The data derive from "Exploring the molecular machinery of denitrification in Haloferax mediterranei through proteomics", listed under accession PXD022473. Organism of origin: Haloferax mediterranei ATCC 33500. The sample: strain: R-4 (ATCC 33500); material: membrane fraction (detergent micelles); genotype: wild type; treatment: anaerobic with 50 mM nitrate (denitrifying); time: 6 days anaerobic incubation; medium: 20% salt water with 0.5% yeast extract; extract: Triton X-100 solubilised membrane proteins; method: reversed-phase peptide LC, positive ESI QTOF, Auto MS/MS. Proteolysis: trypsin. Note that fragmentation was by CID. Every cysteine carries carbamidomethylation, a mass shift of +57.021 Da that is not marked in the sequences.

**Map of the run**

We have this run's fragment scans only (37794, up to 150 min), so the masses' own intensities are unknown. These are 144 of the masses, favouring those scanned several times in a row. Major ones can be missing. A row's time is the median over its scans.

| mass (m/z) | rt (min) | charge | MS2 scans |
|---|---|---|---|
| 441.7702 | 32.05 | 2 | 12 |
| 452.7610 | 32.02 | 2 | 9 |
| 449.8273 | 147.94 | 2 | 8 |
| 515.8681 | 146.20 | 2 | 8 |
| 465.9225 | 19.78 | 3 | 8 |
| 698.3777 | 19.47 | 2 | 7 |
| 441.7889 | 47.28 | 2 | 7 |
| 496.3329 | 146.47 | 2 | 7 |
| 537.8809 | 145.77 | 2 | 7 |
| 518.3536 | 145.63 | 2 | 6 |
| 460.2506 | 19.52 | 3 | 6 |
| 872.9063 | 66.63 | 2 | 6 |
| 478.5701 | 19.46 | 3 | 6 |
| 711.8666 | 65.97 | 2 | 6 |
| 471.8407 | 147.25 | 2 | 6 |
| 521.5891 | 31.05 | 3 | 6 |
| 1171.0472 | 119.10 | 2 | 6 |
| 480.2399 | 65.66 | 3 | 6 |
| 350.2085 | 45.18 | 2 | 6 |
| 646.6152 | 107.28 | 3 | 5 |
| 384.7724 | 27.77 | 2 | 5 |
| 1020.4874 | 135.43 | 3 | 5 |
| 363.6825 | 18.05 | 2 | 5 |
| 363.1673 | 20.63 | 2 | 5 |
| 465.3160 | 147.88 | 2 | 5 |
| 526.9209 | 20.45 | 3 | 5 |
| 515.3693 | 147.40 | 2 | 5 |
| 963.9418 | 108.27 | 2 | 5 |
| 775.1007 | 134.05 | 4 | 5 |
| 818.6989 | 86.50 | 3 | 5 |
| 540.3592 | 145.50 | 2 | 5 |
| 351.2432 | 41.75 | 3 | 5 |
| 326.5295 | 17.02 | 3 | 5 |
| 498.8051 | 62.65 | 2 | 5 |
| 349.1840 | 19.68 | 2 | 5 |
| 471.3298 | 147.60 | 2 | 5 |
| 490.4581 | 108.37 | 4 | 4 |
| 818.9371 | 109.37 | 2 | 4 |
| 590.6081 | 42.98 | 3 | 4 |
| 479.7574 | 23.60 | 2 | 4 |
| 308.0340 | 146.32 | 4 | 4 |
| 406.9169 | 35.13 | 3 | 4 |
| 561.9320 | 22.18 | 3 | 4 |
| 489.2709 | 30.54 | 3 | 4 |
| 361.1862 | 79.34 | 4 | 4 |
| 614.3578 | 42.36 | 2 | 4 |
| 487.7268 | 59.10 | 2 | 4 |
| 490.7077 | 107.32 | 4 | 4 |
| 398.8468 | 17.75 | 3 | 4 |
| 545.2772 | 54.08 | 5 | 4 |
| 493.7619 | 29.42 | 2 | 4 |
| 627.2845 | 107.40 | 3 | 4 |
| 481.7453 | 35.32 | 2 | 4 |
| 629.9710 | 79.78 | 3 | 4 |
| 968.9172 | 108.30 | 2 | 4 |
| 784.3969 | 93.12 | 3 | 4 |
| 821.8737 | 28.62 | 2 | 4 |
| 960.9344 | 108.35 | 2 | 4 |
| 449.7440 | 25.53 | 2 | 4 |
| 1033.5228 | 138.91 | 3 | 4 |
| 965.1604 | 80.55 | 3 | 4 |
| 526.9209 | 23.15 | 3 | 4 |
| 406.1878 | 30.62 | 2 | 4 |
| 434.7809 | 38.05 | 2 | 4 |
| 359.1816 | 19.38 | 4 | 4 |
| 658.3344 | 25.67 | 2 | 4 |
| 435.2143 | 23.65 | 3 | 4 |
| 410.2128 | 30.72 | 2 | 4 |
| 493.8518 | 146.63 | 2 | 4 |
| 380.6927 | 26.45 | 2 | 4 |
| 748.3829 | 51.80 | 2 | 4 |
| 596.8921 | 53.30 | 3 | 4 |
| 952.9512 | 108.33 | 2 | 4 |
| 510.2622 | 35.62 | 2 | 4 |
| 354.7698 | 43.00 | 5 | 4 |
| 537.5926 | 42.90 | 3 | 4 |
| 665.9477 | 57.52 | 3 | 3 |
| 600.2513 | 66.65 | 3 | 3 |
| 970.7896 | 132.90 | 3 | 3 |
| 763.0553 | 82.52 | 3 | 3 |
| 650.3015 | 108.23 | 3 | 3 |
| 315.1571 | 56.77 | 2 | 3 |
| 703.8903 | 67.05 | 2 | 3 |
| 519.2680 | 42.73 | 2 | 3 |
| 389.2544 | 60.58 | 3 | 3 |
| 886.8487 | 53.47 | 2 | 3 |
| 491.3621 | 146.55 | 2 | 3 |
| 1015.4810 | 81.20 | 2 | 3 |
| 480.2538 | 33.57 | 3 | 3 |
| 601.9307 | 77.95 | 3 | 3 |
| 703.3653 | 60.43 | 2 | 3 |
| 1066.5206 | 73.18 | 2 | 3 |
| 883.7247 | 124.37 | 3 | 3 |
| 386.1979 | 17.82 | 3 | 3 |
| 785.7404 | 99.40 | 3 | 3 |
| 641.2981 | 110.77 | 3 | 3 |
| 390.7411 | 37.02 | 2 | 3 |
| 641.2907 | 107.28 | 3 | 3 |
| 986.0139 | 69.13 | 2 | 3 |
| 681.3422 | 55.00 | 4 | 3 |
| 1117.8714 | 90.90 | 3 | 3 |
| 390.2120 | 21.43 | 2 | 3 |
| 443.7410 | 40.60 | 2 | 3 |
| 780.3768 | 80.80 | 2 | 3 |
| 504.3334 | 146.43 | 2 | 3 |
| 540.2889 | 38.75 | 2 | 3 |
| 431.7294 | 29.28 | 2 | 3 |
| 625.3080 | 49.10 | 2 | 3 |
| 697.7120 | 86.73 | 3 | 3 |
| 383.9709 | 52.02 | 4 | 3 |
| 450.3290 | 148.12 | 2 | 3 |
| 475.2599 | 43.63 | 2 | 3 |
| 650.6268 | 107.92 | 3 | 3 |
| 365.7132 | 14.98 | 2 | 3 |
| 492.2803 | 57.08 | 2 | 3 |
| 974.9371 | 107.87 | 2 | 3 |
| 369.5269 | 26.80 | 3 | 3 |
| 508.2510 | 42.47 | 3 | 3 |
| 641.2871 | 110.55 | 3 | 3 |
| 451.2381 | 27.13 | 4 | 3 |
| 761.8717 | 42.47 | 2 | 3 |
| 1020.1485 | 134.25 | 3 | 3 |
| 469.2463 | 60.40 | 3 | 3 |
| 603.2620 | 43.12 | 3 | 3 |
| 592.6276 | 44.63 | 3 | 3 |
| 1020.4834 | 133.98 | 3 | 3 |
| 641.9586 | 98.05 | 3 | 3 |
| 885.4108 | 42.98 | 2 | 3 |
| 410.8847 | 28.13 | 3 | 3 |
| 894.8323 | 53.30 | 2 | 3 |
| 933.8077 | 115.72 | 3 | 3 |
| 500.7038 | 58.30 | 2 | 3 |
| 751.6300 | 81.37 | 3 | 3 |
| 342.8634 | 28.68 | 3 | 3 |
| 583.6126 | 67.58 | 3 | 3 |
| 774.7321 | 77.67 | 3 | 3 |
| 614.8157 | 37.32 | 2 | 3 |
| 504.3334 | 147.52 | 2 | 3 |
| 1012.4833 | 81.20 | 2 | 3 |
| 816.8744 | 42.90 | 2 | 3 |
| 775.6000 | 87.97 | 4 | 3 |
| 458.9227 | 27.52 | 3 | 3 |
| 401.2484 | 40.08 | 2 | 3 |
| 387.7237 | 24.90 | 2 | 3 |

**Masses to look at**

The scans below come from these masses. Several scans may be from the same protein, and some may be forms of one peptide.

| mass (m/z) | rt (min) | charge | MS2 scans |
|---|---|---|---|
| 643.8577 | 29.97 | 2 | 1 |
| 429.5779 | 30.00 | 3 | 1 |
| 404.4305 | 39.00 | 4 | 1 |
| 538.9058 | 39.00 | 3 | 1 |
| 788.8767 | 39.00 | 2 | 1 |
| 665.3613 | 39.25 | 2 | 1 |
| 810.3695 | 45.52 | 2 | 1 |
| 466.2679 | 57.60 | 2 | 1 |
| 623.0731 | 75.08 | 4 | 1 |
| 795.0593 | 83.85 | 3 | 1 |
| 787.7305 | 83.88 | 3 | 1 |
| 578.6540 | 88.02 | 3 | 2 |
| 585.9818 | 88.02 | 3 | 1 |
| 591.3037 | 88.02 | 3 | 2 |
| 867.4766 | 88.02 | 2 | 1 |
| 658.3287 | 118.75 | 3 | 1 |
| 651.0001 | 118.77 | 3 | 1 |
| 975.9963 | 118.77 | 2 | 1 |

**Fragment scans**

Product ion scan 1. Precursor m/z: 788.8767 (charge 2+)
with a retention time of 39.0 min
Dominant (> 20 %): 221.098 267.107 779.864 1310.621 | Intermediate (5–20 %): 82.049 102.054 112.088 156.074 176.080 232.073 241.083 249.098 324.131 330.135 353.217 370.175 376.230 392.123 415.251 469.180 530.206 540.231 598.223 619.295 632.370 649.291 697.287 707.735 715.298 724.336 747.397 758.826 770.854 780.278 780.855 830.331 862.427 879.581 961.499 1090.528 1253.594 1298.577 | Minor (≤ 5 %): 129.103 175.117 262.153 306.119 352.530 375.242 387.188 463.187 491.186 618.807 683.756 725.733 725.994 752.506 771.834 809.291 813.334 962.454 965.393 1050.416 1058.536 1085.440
Annotated peaks: 102.054 (a1+), 112.088 (Imm-R-NH3), 175.117 (y1+), 249.098 (b2-H2O+), 262.153 (y2+), 267.107 (b2+), 306.119 (b3-H2O+), 324.131 (b3+), 375.242 (y3+), 469.180 (b4-H2O+), 598.223 (b5-H2O+), 632.370 (y6+), 649.291 (b12-H2O++), 697.287 (b6-H2O+), 715.298 (b6+), 724.336 (y13++), 747.397 (y7+), 779.864 (p-H2O++), 830.331 (b7+), 862.427 (y8+), 961.499 (y9+), 1090.528 (y10+), 1253.594 (y11+), 1310.621 (y12+)
Proposed peptide: EHGYEVDDSAVISR
Reliability: good

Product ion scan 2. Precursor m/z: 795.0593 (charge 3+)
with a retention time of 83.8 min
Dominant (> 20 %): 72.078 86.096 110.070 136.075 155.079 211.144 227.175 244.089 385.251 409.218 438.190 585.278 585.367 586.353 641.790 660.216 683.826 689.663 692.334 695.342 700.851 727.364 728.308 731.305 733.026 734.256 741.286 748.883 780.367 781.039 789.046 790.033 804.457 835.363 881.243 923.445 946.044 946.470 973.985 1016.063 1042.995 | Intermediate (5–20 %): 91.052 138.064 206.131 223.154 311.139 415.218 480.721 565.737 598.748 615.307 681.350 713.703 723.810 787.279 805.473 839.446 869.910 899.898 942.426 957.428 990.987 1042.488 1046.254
Annotated peaks: none made
Proposed peptide: not identified

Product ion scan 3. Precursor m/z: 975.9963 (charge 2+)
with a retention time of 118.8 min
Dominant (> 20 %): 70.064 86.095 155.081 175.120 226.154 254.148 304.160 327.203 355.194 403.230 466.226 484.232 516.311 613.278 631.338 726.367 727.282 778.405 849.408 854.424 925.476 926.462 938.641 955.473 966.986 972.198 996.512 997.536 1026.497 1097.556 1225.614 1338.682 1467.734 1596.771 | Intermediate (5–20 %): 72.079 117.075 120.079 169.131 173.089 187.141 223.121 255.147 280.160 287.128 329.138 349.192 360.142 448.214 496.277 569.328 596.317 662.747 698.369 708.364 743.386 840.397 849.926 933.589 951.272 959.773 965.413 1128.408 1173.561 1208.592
Annotated peaks: 70.064 (Imm-P), 72.079 (Imm-V), 86.095 (Imm-L/I), 120.079 (Imm-F), 155.081 (b2+), 173.089 (internal TA), 175.120 (y1+), 226.154 (a3+), 254.148 (b3+), 287.128 (y2-NH3+), 304.160 (y2+), 327.203 (a4+), 355.194 (b4+), 403.230 (y3+), 448.214 (internal QTAF), 466.226 (b5-H2O+), 484.232 (b5+), 516.311 (y4+), 613.278 (b6+), 631.338 (y5+), 698.369 (a7+), 708.364 (b7-H2O+), 726.367 (b7+), 778.405 (y6+), 840.397 (y14-H2O++), 849.408 (y14++), 854.424 (b8+), 925.476 (y7+), 955.473 (b9+), 966.986 (p-H2O++), 996.512 (y8+), 1026.497 (b10+), 1097.556 (y9+), 1173.561 (b11+), 1208.592 (y10-NH3+), 1225.614 (y10+), 1338.682 (y11+), 1467.734 (y12+), 1596.771 (y13+)
Proposed peptide: GPVTEELQTAFFDLVER
Reliability: firm

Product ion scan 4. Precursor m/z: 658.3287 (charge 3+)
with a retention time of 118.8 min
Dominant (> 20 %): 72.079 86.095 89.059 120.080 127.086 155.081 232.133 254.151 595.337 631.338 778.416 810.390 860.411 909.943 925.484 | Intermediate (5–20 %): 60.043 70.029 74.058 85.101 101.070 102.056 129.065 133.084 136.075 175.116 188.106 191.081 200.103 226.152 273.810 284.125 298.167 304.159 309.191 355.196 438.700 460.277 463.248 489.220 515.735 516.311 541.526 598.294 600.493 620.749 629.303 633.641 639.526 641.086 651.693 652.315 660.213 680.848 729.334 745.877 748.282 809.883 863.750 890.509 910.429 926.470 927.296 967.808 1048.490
Against scan 3, this peptide measures about 21.99 Da heavier. The peaks in common include that scan's b3+, b4+, y1+, y2+, y4+, y5+, y6+ and y7+. Moved by the same mass, divided by the ion's charge: that scan's b10+ to 1048.490, y14++ to 860.411.
Annotated peaks: 72.079 (Imm-V), 86.095 (Imm-L/I), 101.070 (Imm-Q), 102.056 (Imm-E), 120.080 (Imm-F), 127.086 (a2+), 155.081 (b2+), 175.116 (y1+), 226.152 (a3+), 254.151 (b3+), 304.159 (y2+), 355.196 (b4+), 463.248 (y7++), 516.311 (y4+), 631.338 (y5+), 652.315 (p-H2O+++), 778.416 (y6+), 809.883 (y13++), 810.390 (y13++ isotope), 860.411 (y14++), 909.943 (y15++), 925.484 (y7+), 1048.490 (b10+)
Proposed peptide: GPVTEELQTAFFDLVER with a sodium ion in place of a proton (+21.982 Da) (unlocalised)
Reliability: good

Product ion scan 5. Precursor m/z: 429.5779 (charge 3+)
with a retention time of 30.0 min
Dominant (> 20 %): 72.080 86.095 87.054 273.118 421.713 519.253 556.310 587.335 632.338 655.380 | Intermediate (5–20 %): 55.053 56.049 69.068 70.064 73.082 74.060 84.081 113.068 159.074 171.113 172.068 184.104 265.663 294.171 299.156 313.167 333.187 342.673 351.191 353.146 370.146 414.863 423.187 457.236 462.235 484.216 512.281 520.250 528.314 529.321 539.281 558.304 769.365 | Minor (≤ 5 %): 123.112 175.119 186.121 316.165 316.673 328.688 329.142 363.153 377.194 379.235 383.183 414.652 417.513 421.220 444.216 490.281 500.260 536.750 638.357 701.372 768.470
Annotated peaks: 72.080 (Imm-V), 73.082 (Imm-V isotope), 74.060 (Imm-T), 84.081 (Imm-K-NH3), 86.095 (Imm-L/I), 171.113 (internal IG), 175.119 (y1+), 316.165 (y3-NH3+), 316.673 (y6++), 333.187 (y3+), 444.216 (y4-H2O+), 457.236 (b4+), 462.235 (y4+), 519.253 (y5+), 528.314 (a5+), 539.281 (b5-NH3+), 556.310 (b5+), 632.338 (y6+), 638.357 (b6-NH3+), 655.380 (b6+), 768.470 (b7+)
Proposed peptide: KVDNVVIGEGTR
Reliability: firm

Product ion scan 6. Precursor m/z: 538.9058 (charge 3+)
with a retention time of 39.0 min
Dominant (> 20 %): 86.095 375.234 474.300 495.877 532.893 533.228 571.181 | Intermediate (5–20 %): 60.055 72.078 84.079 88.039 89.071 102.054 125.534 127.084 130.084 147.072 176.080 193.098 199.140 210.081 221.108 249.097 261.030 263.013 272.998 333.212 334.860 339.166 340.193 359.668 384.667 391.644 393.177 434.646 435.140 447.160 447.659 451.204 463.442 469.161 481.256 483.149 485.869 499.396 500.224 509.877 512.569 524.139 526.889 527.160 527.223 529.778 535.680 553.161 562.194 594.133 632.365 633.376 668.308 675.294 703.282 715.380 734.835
Annotated peaks: none made
Proposed peptide: no peptide assigned

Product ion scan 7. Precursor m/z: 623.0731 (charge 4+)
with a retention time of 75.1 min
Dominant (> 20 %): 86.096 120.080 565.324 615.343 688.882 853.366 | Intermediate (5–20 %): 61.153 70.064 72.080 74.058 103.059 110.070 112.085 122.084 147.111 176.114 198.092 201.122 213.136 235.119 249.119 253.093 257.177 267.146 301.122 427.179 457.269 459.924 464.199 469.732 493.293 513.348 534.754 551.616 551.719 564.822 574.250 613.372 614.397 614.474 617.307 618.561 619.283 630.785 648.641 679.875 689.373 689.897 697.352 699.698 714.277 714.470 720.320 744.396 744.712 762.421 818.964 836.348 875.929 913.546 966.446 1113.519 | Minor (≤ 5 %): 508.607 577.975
Annotated peaks: 70.064 (Imm-P), 72.080 (Imm-V), 86.096 (Imm-L/I), 110.070 (Imm-H), 120.080 (Imm-F), 147.111 (y1+), 201.122 (internal VT), 257.177 (y4++), 427.179 (b8++), 457.269 (y8++), 508.607 (y14+++), 513.348 (y4+), 564.822 (y11++), 614.397 (y5+), 615.343 (y12++), 618.561 (p-H2O++++), 679.875 (y13-H2O++), 688.882 (y13++), 762.421 (y14++), 818.964 (y15++), 853.366 (b8+), 913.546 (y8+), 966.446 (b9+), 1113.519 (b10+)
Proposed peptide: GELHTADELFFTGSAAEVTPIRK
Reliability: good

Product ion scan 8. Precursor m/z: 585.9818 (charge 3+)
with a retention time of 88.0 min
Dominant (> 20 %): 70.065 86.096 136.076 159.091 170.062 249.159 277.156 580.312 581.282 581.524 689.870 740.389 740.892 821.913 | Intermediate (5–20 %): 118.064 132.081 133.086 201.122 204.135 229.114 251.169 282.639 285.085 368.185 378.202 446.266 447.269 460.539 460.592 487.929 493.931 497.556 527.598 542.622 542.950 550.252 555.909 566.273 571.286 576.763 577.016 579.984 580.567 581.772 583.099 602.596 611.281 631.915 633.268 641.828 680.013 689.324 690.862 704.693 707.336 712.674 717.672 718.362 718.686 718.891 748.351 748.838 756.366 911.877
Annotated peaks: none made
Proposed peptide: unknown

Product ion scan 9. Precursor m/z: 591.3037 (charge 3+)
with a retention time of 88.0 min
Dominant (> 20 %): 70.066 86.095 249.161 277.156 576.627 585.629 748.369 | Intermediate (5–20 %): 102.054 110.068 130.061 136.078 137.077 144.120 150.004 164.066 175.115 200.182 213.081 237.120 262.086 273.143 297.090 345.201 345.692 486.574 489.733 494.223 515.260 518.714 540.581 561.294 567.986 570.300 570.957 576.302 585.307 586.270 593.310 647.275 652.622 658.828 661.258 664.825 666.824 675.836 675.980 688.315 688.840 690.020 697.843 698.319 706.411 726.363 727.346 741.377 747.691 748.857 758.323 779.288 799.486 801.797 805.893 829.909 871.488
Annotated peaks: none made
Proposed peptide: none found

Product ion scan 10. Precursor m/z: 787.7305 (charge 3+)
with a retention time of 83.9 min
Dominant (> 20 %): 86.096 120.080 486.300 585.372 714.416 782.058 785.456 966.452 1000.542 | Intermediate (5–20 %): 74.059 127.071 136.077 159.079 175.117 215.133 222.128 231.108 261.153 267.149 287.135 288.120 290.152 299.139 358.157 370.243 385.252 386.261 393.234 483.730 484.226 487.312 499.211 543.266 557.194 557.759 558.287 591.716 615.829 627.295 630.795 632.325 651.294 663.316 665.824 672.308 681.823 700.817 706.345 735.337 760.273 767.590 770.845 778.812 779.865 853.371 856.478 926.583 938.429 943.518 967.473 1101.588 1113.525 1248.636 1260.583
Compared with scan 7, the neutral mass is about 128.09 Da lighter. Shared peaks include scan 7's b8+, b9+ and b10+. Shifted by that mass: that scan's y4+ to 385.252 (y3+ here), y5+ to 486.300 (y4+ here), y8+ to 785.456 (y7+ here).
Annotated peaks: 74.059 (Imm-T), 86.096 (Imm-L/I), 120.080 (Imm-F), 159.079 (a2+), 175.117 (y1+), 287.135 (internal GSAA), 288.120 (internal TAD), 358.157 (internal DEL), 385.252 (y3+), 393.234 (y7++), 483.730 (b9++), 486.300 (y4+), 585.372 (y5+), 615.829 (y12-H2O++), 630.795 (b11++), 672.308 (b12-H2O++), 700.817 (b13-H2O++), 714.416 (y6+), 779.865 (b15-H2O++), 782.058 (p-NH3+++), 785.456 (y7+), 853.371 (b8+), 856.478 (y8+), 938.429 (b18++), 943.518 (y9+), 966.452 (b9+), 1000.542 (y10+), 1101.588 (y11+), 1113.525 (b10+), 1248.636 (y12+), 1260.583 (b11+)
Proposed peptide: GELHTADELFFTGSAAEVTPIR
Reliability: firm

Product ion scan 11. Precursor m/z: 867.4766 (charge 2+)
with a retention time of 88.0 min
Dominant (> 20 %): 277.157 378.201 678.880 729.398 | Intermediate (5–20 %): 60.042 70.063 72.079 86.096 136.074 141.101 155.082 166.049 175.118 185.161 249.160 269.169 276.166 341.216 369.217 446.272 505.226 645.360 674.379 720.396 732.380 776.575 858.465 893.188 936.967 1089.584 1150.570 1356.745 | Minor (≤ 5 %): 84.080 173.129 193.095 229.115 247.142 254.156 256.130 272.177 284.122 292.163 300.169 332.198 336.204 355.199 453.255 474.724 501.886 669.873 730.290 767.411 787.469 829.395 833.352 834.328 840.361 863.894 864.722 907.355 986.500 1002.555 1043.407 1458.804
Annotated peaks: 70.063 (Imm-P), 86.096 (Imm-L/I), 136.074 (Imm-Y), 155.082 (internal PG), 175.118 (y1+), 249.160 (a2+), 256.130 (internal TPG), 276.166 (y2+), 277.157 (b2+), 355.199 (internal PGLS), 378.201 (b3+), 446.272 (y4+), 645.360 (b6+), 669.873 (y13-H2O++), 674.379 (y6+), 678.880 (y13++), 720.396 (y14-H2O++), 729.398 (y14++), 732.380 (b7+), 787.469 (y7+), 858.465 (p-H2O++), 1002.555 (y9+), 1089.584 (y10+), 1356.745 (y13+), 1458.804 (b14+)
Proposed peptide: IYTPGLSQSILDGITR
Reliability: firm

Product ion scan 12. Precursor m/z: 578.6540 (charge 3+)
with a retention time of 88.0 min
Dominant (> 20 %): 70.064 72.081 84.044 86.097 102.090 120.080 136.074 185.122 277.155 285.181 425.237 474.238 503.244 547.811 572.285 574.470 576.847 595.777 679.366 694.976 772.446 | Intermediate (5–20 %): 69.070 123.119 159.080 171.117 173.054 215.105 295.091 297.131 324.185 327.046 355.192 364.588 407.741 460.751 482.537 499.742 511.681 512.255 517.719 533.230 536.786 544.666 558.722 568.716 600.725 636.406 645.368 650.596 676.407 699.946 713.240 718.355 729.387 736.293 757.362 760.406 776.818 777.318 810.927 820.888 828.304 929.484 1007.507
Annotated peaks: 70.064 (Imm-P), 84.044 (Imm-Q-NH3), 86.097 (Imm-L/I), 136.074 (Imm-Y), 277.155 (b2+), 536.786 (y10-NH3++), 645.368 (b6+), 810.927 (y15++), 929.484 (b9-H2O+)
Proposed peptide: IYTPGLSQSILDGITR
Reliability: tentative

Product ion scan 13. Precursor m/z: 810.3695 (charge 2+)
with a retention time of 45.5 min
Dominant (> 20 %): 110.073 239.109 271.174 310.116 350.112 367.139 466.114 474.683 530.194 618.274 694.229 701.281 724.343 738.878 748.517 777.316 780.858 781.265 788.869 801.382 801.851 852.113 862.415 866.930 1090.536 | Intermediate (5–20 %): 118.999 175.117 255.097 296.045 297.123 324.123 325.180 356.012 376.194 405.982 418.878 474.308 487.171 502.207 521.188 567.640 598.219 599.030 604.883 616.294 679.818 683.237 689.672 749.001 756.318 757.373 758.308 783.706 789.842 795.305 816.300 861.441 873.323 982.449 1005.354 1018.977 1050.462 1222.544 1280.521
Relative to scan 1, the neutral mass is about 42.99 Da heavier. The peaks in common include scan 1's y1+, y8+, y10+ and y13++. Moved by the same mass: that scan's b7+ to 873.323.
Annotated peaks: 110.073 (Imm-H), 175.117 (y1+), 310.116 (b2+), 367.139 (b3+), 474.308 (y4+), 502.207 (a4+), 530.194 (b4+), 724.343 (y13++), 758.308 (b6+), 801.851 (p-NH3++), 862.415 (y8+), 873.323 (b7+), 1090.536 (y10+)
Proposed peptide: [Carbamyl]-EHGYEVDDSAVISR
Reliability: good

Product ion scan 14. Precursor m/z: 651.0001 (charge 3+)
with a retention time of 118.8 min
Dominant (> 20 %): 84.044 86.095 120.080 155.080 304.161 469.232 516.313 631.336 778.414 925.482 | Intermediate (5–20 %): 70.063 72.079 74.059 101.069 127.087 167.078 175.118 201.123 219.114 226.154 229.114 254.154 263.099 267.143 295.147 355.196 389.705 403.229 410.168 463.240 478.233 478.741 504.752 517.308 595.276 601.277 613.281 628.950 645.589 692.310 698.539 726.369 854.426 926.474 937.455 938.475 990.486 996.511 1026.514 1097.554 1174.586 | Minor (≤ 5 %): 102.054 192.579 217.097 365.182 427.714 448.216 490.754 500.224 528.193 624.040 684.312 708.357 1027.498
Same neutral mass as scan 3, at another charge and at about the same time. The peaks in common include that scan's y2+, y3+, y4+, y5+, y6+, y7+, y8+ and y9+.
Annotated peaks: 70.063 (Imm-P), 72.079 (Imm-V), 74.059 (Imm-T), 84.044 (Imm-E-H2O), 86.095 (Imm-L/I), 102.054 (Imm-E), 120.080 (Imm-F), 127.087 (a2+), 155.080 (b2+), 175.118 (y1+), 201.123 (internal VT), 219.114 (internal AF), 226.154 (a3+), 254.154 (b3+), 304.161 (y2+), 355.196 (b4+), 389.705 (y6++), 403.229 (y3+), 410.168 (internal FFD), 448.216 (internal QTAF), 463.240 (y7++), 516.313 (y4+), 595.276 (b6-H2O+), 613.281 (b6+), 631.336 (y5+), 708.357 (b7-H2O+), 726.369 (b7+), 778.414 (y6+), 854.426 (b8+), 925.482 (y7+), 937.455 (b9-H2O+), 938.475 (y16-H2O++), 996.511 (y8+), 1026.514 (b10+), 1097.554 (y9+)
Proposed peptide: GPVTEELQTAFFDLVER
Reliability: firm

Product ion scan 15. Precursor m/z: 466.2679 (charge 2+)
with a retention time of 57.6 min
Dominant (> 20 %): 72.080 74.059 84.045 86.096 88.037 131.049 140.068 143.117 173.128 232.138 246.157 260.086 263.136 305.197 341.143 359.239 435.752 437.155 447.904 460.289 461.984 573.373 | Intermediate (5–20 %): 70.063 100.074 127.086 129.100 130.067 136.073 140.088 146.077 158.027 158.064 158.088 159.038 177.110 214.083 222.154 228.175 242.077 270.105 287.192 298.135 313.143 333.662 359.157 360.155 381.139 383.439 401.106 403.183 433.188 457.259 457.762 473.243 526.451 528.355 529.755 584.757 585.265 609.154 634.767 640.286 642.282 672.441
Annotated peaks: 72.080 (Imm-V), 74.059 (Imm-T), 86.096 (Imm-L/I), 159.038 (b1+), 242.077 (b2-H2O+), 246.157 (y2+), 260.086 (b2+), 287.192 (y5++), 341.143 (b3-H2O+), 359.157 (b3+), 359.239 (y3+), 457.259 (p-H2O++), 460.289 (y4+), 573.373 (y5+), 672.441 (y6+)
Proposed peptide: [Carbamyl]-DTVITLAR
Reliability: fair

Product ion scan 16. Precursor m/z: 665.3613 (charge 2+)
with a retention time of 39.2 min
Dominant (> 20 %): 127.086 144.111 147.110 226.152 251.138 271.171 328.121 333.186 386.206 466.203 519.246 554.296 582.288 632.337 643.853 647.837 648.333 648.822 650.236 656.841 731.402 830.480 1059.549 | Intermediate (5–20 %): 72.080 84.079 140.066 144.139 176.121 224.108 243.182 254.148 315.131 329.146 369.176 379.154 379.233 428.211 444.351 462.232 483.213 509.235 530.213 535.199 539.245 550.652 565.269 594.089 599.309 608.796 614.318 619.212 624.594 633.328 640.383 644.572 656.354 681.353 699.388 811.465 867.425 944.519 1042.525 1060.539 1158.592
Against scan 5, the neutral mass is about 43.00 Da heavier. Shared peaks include scan 5's y3+, y4+, y5+ and y6+. Moved by the same mass: that scan's b5+ to 599.309, b7+ to 811.465.
Annotated peaks: 72.080 (Imm-V), 144.111 (a1+), 243.182 (a2+), 254.148 (b2-NH3+), 271.171 (b2+), 329.146 (internal VDN), 333.186 (y3+), 369.176 (b3-NH3+), 386.206 (b3+), 428.211 (internal VDNV), 462.232 (y4+), 483.213 (b4-NH3+), 519.246 (y5+), 582.288 (b5-NH3+), 599.309 (b5+), 614.318 (y6-H2O+), 632.337 (y6+), 656.354 (p-H2O++), 656.841 (p-NH3++), 681.353 (b6-NH3+), 731.402 (y7+), 811.465 (b7+), 830.480 (y8+), 944.519 (y9+), 1042.525 (y10-NH3+), 1059.549 (y10+), 1158.592 (y11+)
Proposed peptide: K[Carbamyl]VDNVVIGEGTR
Reliability: good
Other possibilities: [Carbamyl]-KVDNVVIGEGTR - speculative
The fragments leave the site open.

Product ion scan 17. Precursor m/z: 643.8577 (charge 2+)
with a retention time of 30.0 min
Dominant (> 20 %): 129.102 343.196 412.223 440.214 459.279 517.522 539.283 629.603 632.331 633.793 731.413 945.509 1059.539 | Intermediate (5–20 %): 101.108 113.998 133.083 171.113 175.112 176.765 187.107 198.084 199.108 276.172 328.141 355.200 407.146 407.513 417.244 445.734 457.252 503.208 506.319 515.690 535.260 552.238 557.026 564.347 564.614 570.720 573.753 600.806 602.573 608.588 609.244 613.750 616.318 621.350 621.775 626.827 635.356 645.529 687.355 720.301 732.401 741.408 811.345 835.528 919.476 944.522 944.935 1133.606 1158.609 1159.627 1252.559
Against scan 16, the neutral mass is about 43.01 Da lighter. Recurring here: that scan's y6+, y7+, y9+, y10+ and y11+. Moved by the same mass: scan 16's b3+ to 343.196.
Annotated peaks: 101.108 (a1+), 276.172 (y2+), 343.196 (b3+), 440.214 (b4-NH3+), 539.283 (b5-NH3+), 632.331 (y6+), 731.413 (y7+), 944.522 (y9+), 1059.539 (y10+), 1158.609 (y11+)
Proposed peptide: KVDNVVIGEGTR
Reliability: firm

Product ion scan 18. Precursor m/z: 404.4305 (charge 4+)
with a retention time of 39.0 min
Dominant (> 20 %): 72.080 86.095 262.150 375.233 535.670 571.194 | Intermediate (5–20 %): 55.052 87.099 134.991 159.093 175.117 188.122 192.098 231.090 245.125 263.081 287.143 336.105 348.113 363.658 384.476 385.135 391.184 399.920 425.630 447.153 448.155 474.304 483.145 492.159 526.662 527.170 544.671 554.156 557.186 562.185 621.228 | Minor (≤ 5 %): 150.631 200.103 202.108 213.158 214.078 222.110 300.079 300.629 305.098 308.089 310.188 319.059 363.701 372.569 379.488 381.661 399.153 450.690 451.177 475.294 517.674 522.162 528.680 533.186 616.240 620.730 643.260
Against scan 1, this peptide measures about 37.95 Da heavier. The peaks in common include that scan's y1+, y2+ and y3+.
Annotated peaks: 72.080 (Imm-V), 86.095 (Imm-L/I), 175.117 (y1+), 188.122 (y3++), 213.158 (internal VI), 245.125 (y2-NH3+), 262.150 (y2+), 375.233 (y3+), 399.920 (p-H2O++++), 450.690 (y8++), 474.304 (y4+), 492.159 (b8++), 526.662 (b9-H2O++), 535.670 (b9++), 562.185 (b10-H2O++), 571.194 (b10++), 616.240 (b5+), 620.730 (b11++), 621.228 (b11++ isotope)
Proposed peptide: EHGYEVDDSAVISR plus a potassium ion in place of a proton (+37.956 Da), site not determined
Reliability: good

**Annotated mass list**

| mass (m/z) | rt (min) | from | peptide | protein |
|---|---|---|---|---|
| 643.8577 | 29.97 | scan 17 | KVDNVVIGEGTR | ilvE2 |
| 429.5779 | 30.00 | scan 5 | KVDNVVIGEGTR | ilvE2 |
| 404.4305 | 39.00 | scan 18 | EHGYEVDDSAVISR with a potassium ion in place of a proton (+37.956 Da) (unlocalised) | ilvE2 |
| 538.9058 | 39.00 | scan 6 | unassigned | - |
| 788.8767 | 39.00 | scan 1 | EHGYEVDDSAVISR | ilvE2 |
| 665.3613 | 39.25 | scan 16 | K[Carbamyl]VDNVVIGEGTR (site uncertain) | ilvE2 |
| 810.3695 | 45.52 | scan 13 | [Carbamyl]-EHGYEVDDSAVISR | ilvE2 |
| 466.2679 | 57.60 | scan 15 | [Carbamyl]-DTVITLAR (uncertain) | ilvE2, if the peptide is right |
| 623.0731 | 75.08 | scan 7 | GELHTADELFFTGSAAEVTPIRK | ilvE2 |
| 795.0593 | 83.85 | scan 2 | unassigned | - |
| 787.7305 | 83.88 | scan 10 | GELHTADELFFTGSAAEVTPIR | ilvE2 |
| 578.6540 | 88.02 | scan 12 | IYTPGLSQSILDGITR (uncertain) | ilvE2, if the peptide is right |
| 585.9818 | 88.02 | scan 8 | unassigned | - |
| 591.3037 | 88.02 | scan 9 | unassigned | - |
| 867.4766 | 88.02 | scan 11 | IYTPGLSQSILDGITR | ilvE2 |
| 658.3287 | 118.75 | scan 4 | GPVTEELQTAFFDLVER with a sodium ion in place of a proton (+21.982 Da) (unlocalised) | ilvE2 |
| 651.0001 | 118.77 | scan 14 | GPVTEELQTAFFDLVER | ilvE2 |
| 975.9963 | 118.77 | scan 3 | GPVTEELQTAFFDLVER | ilvE2 |

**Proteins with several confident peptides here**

- Scans 1, 3, 4, 5, 7, 10, 11, 13, 14, 16, 17 and 18: 6 peptides of Branched-chain-amino-acid aminotransferase (ilvE2, I3R1E3). These scans cover residues 209-224 and 233-297 of its 312 residues. Scans 12 and 15 may belong here too.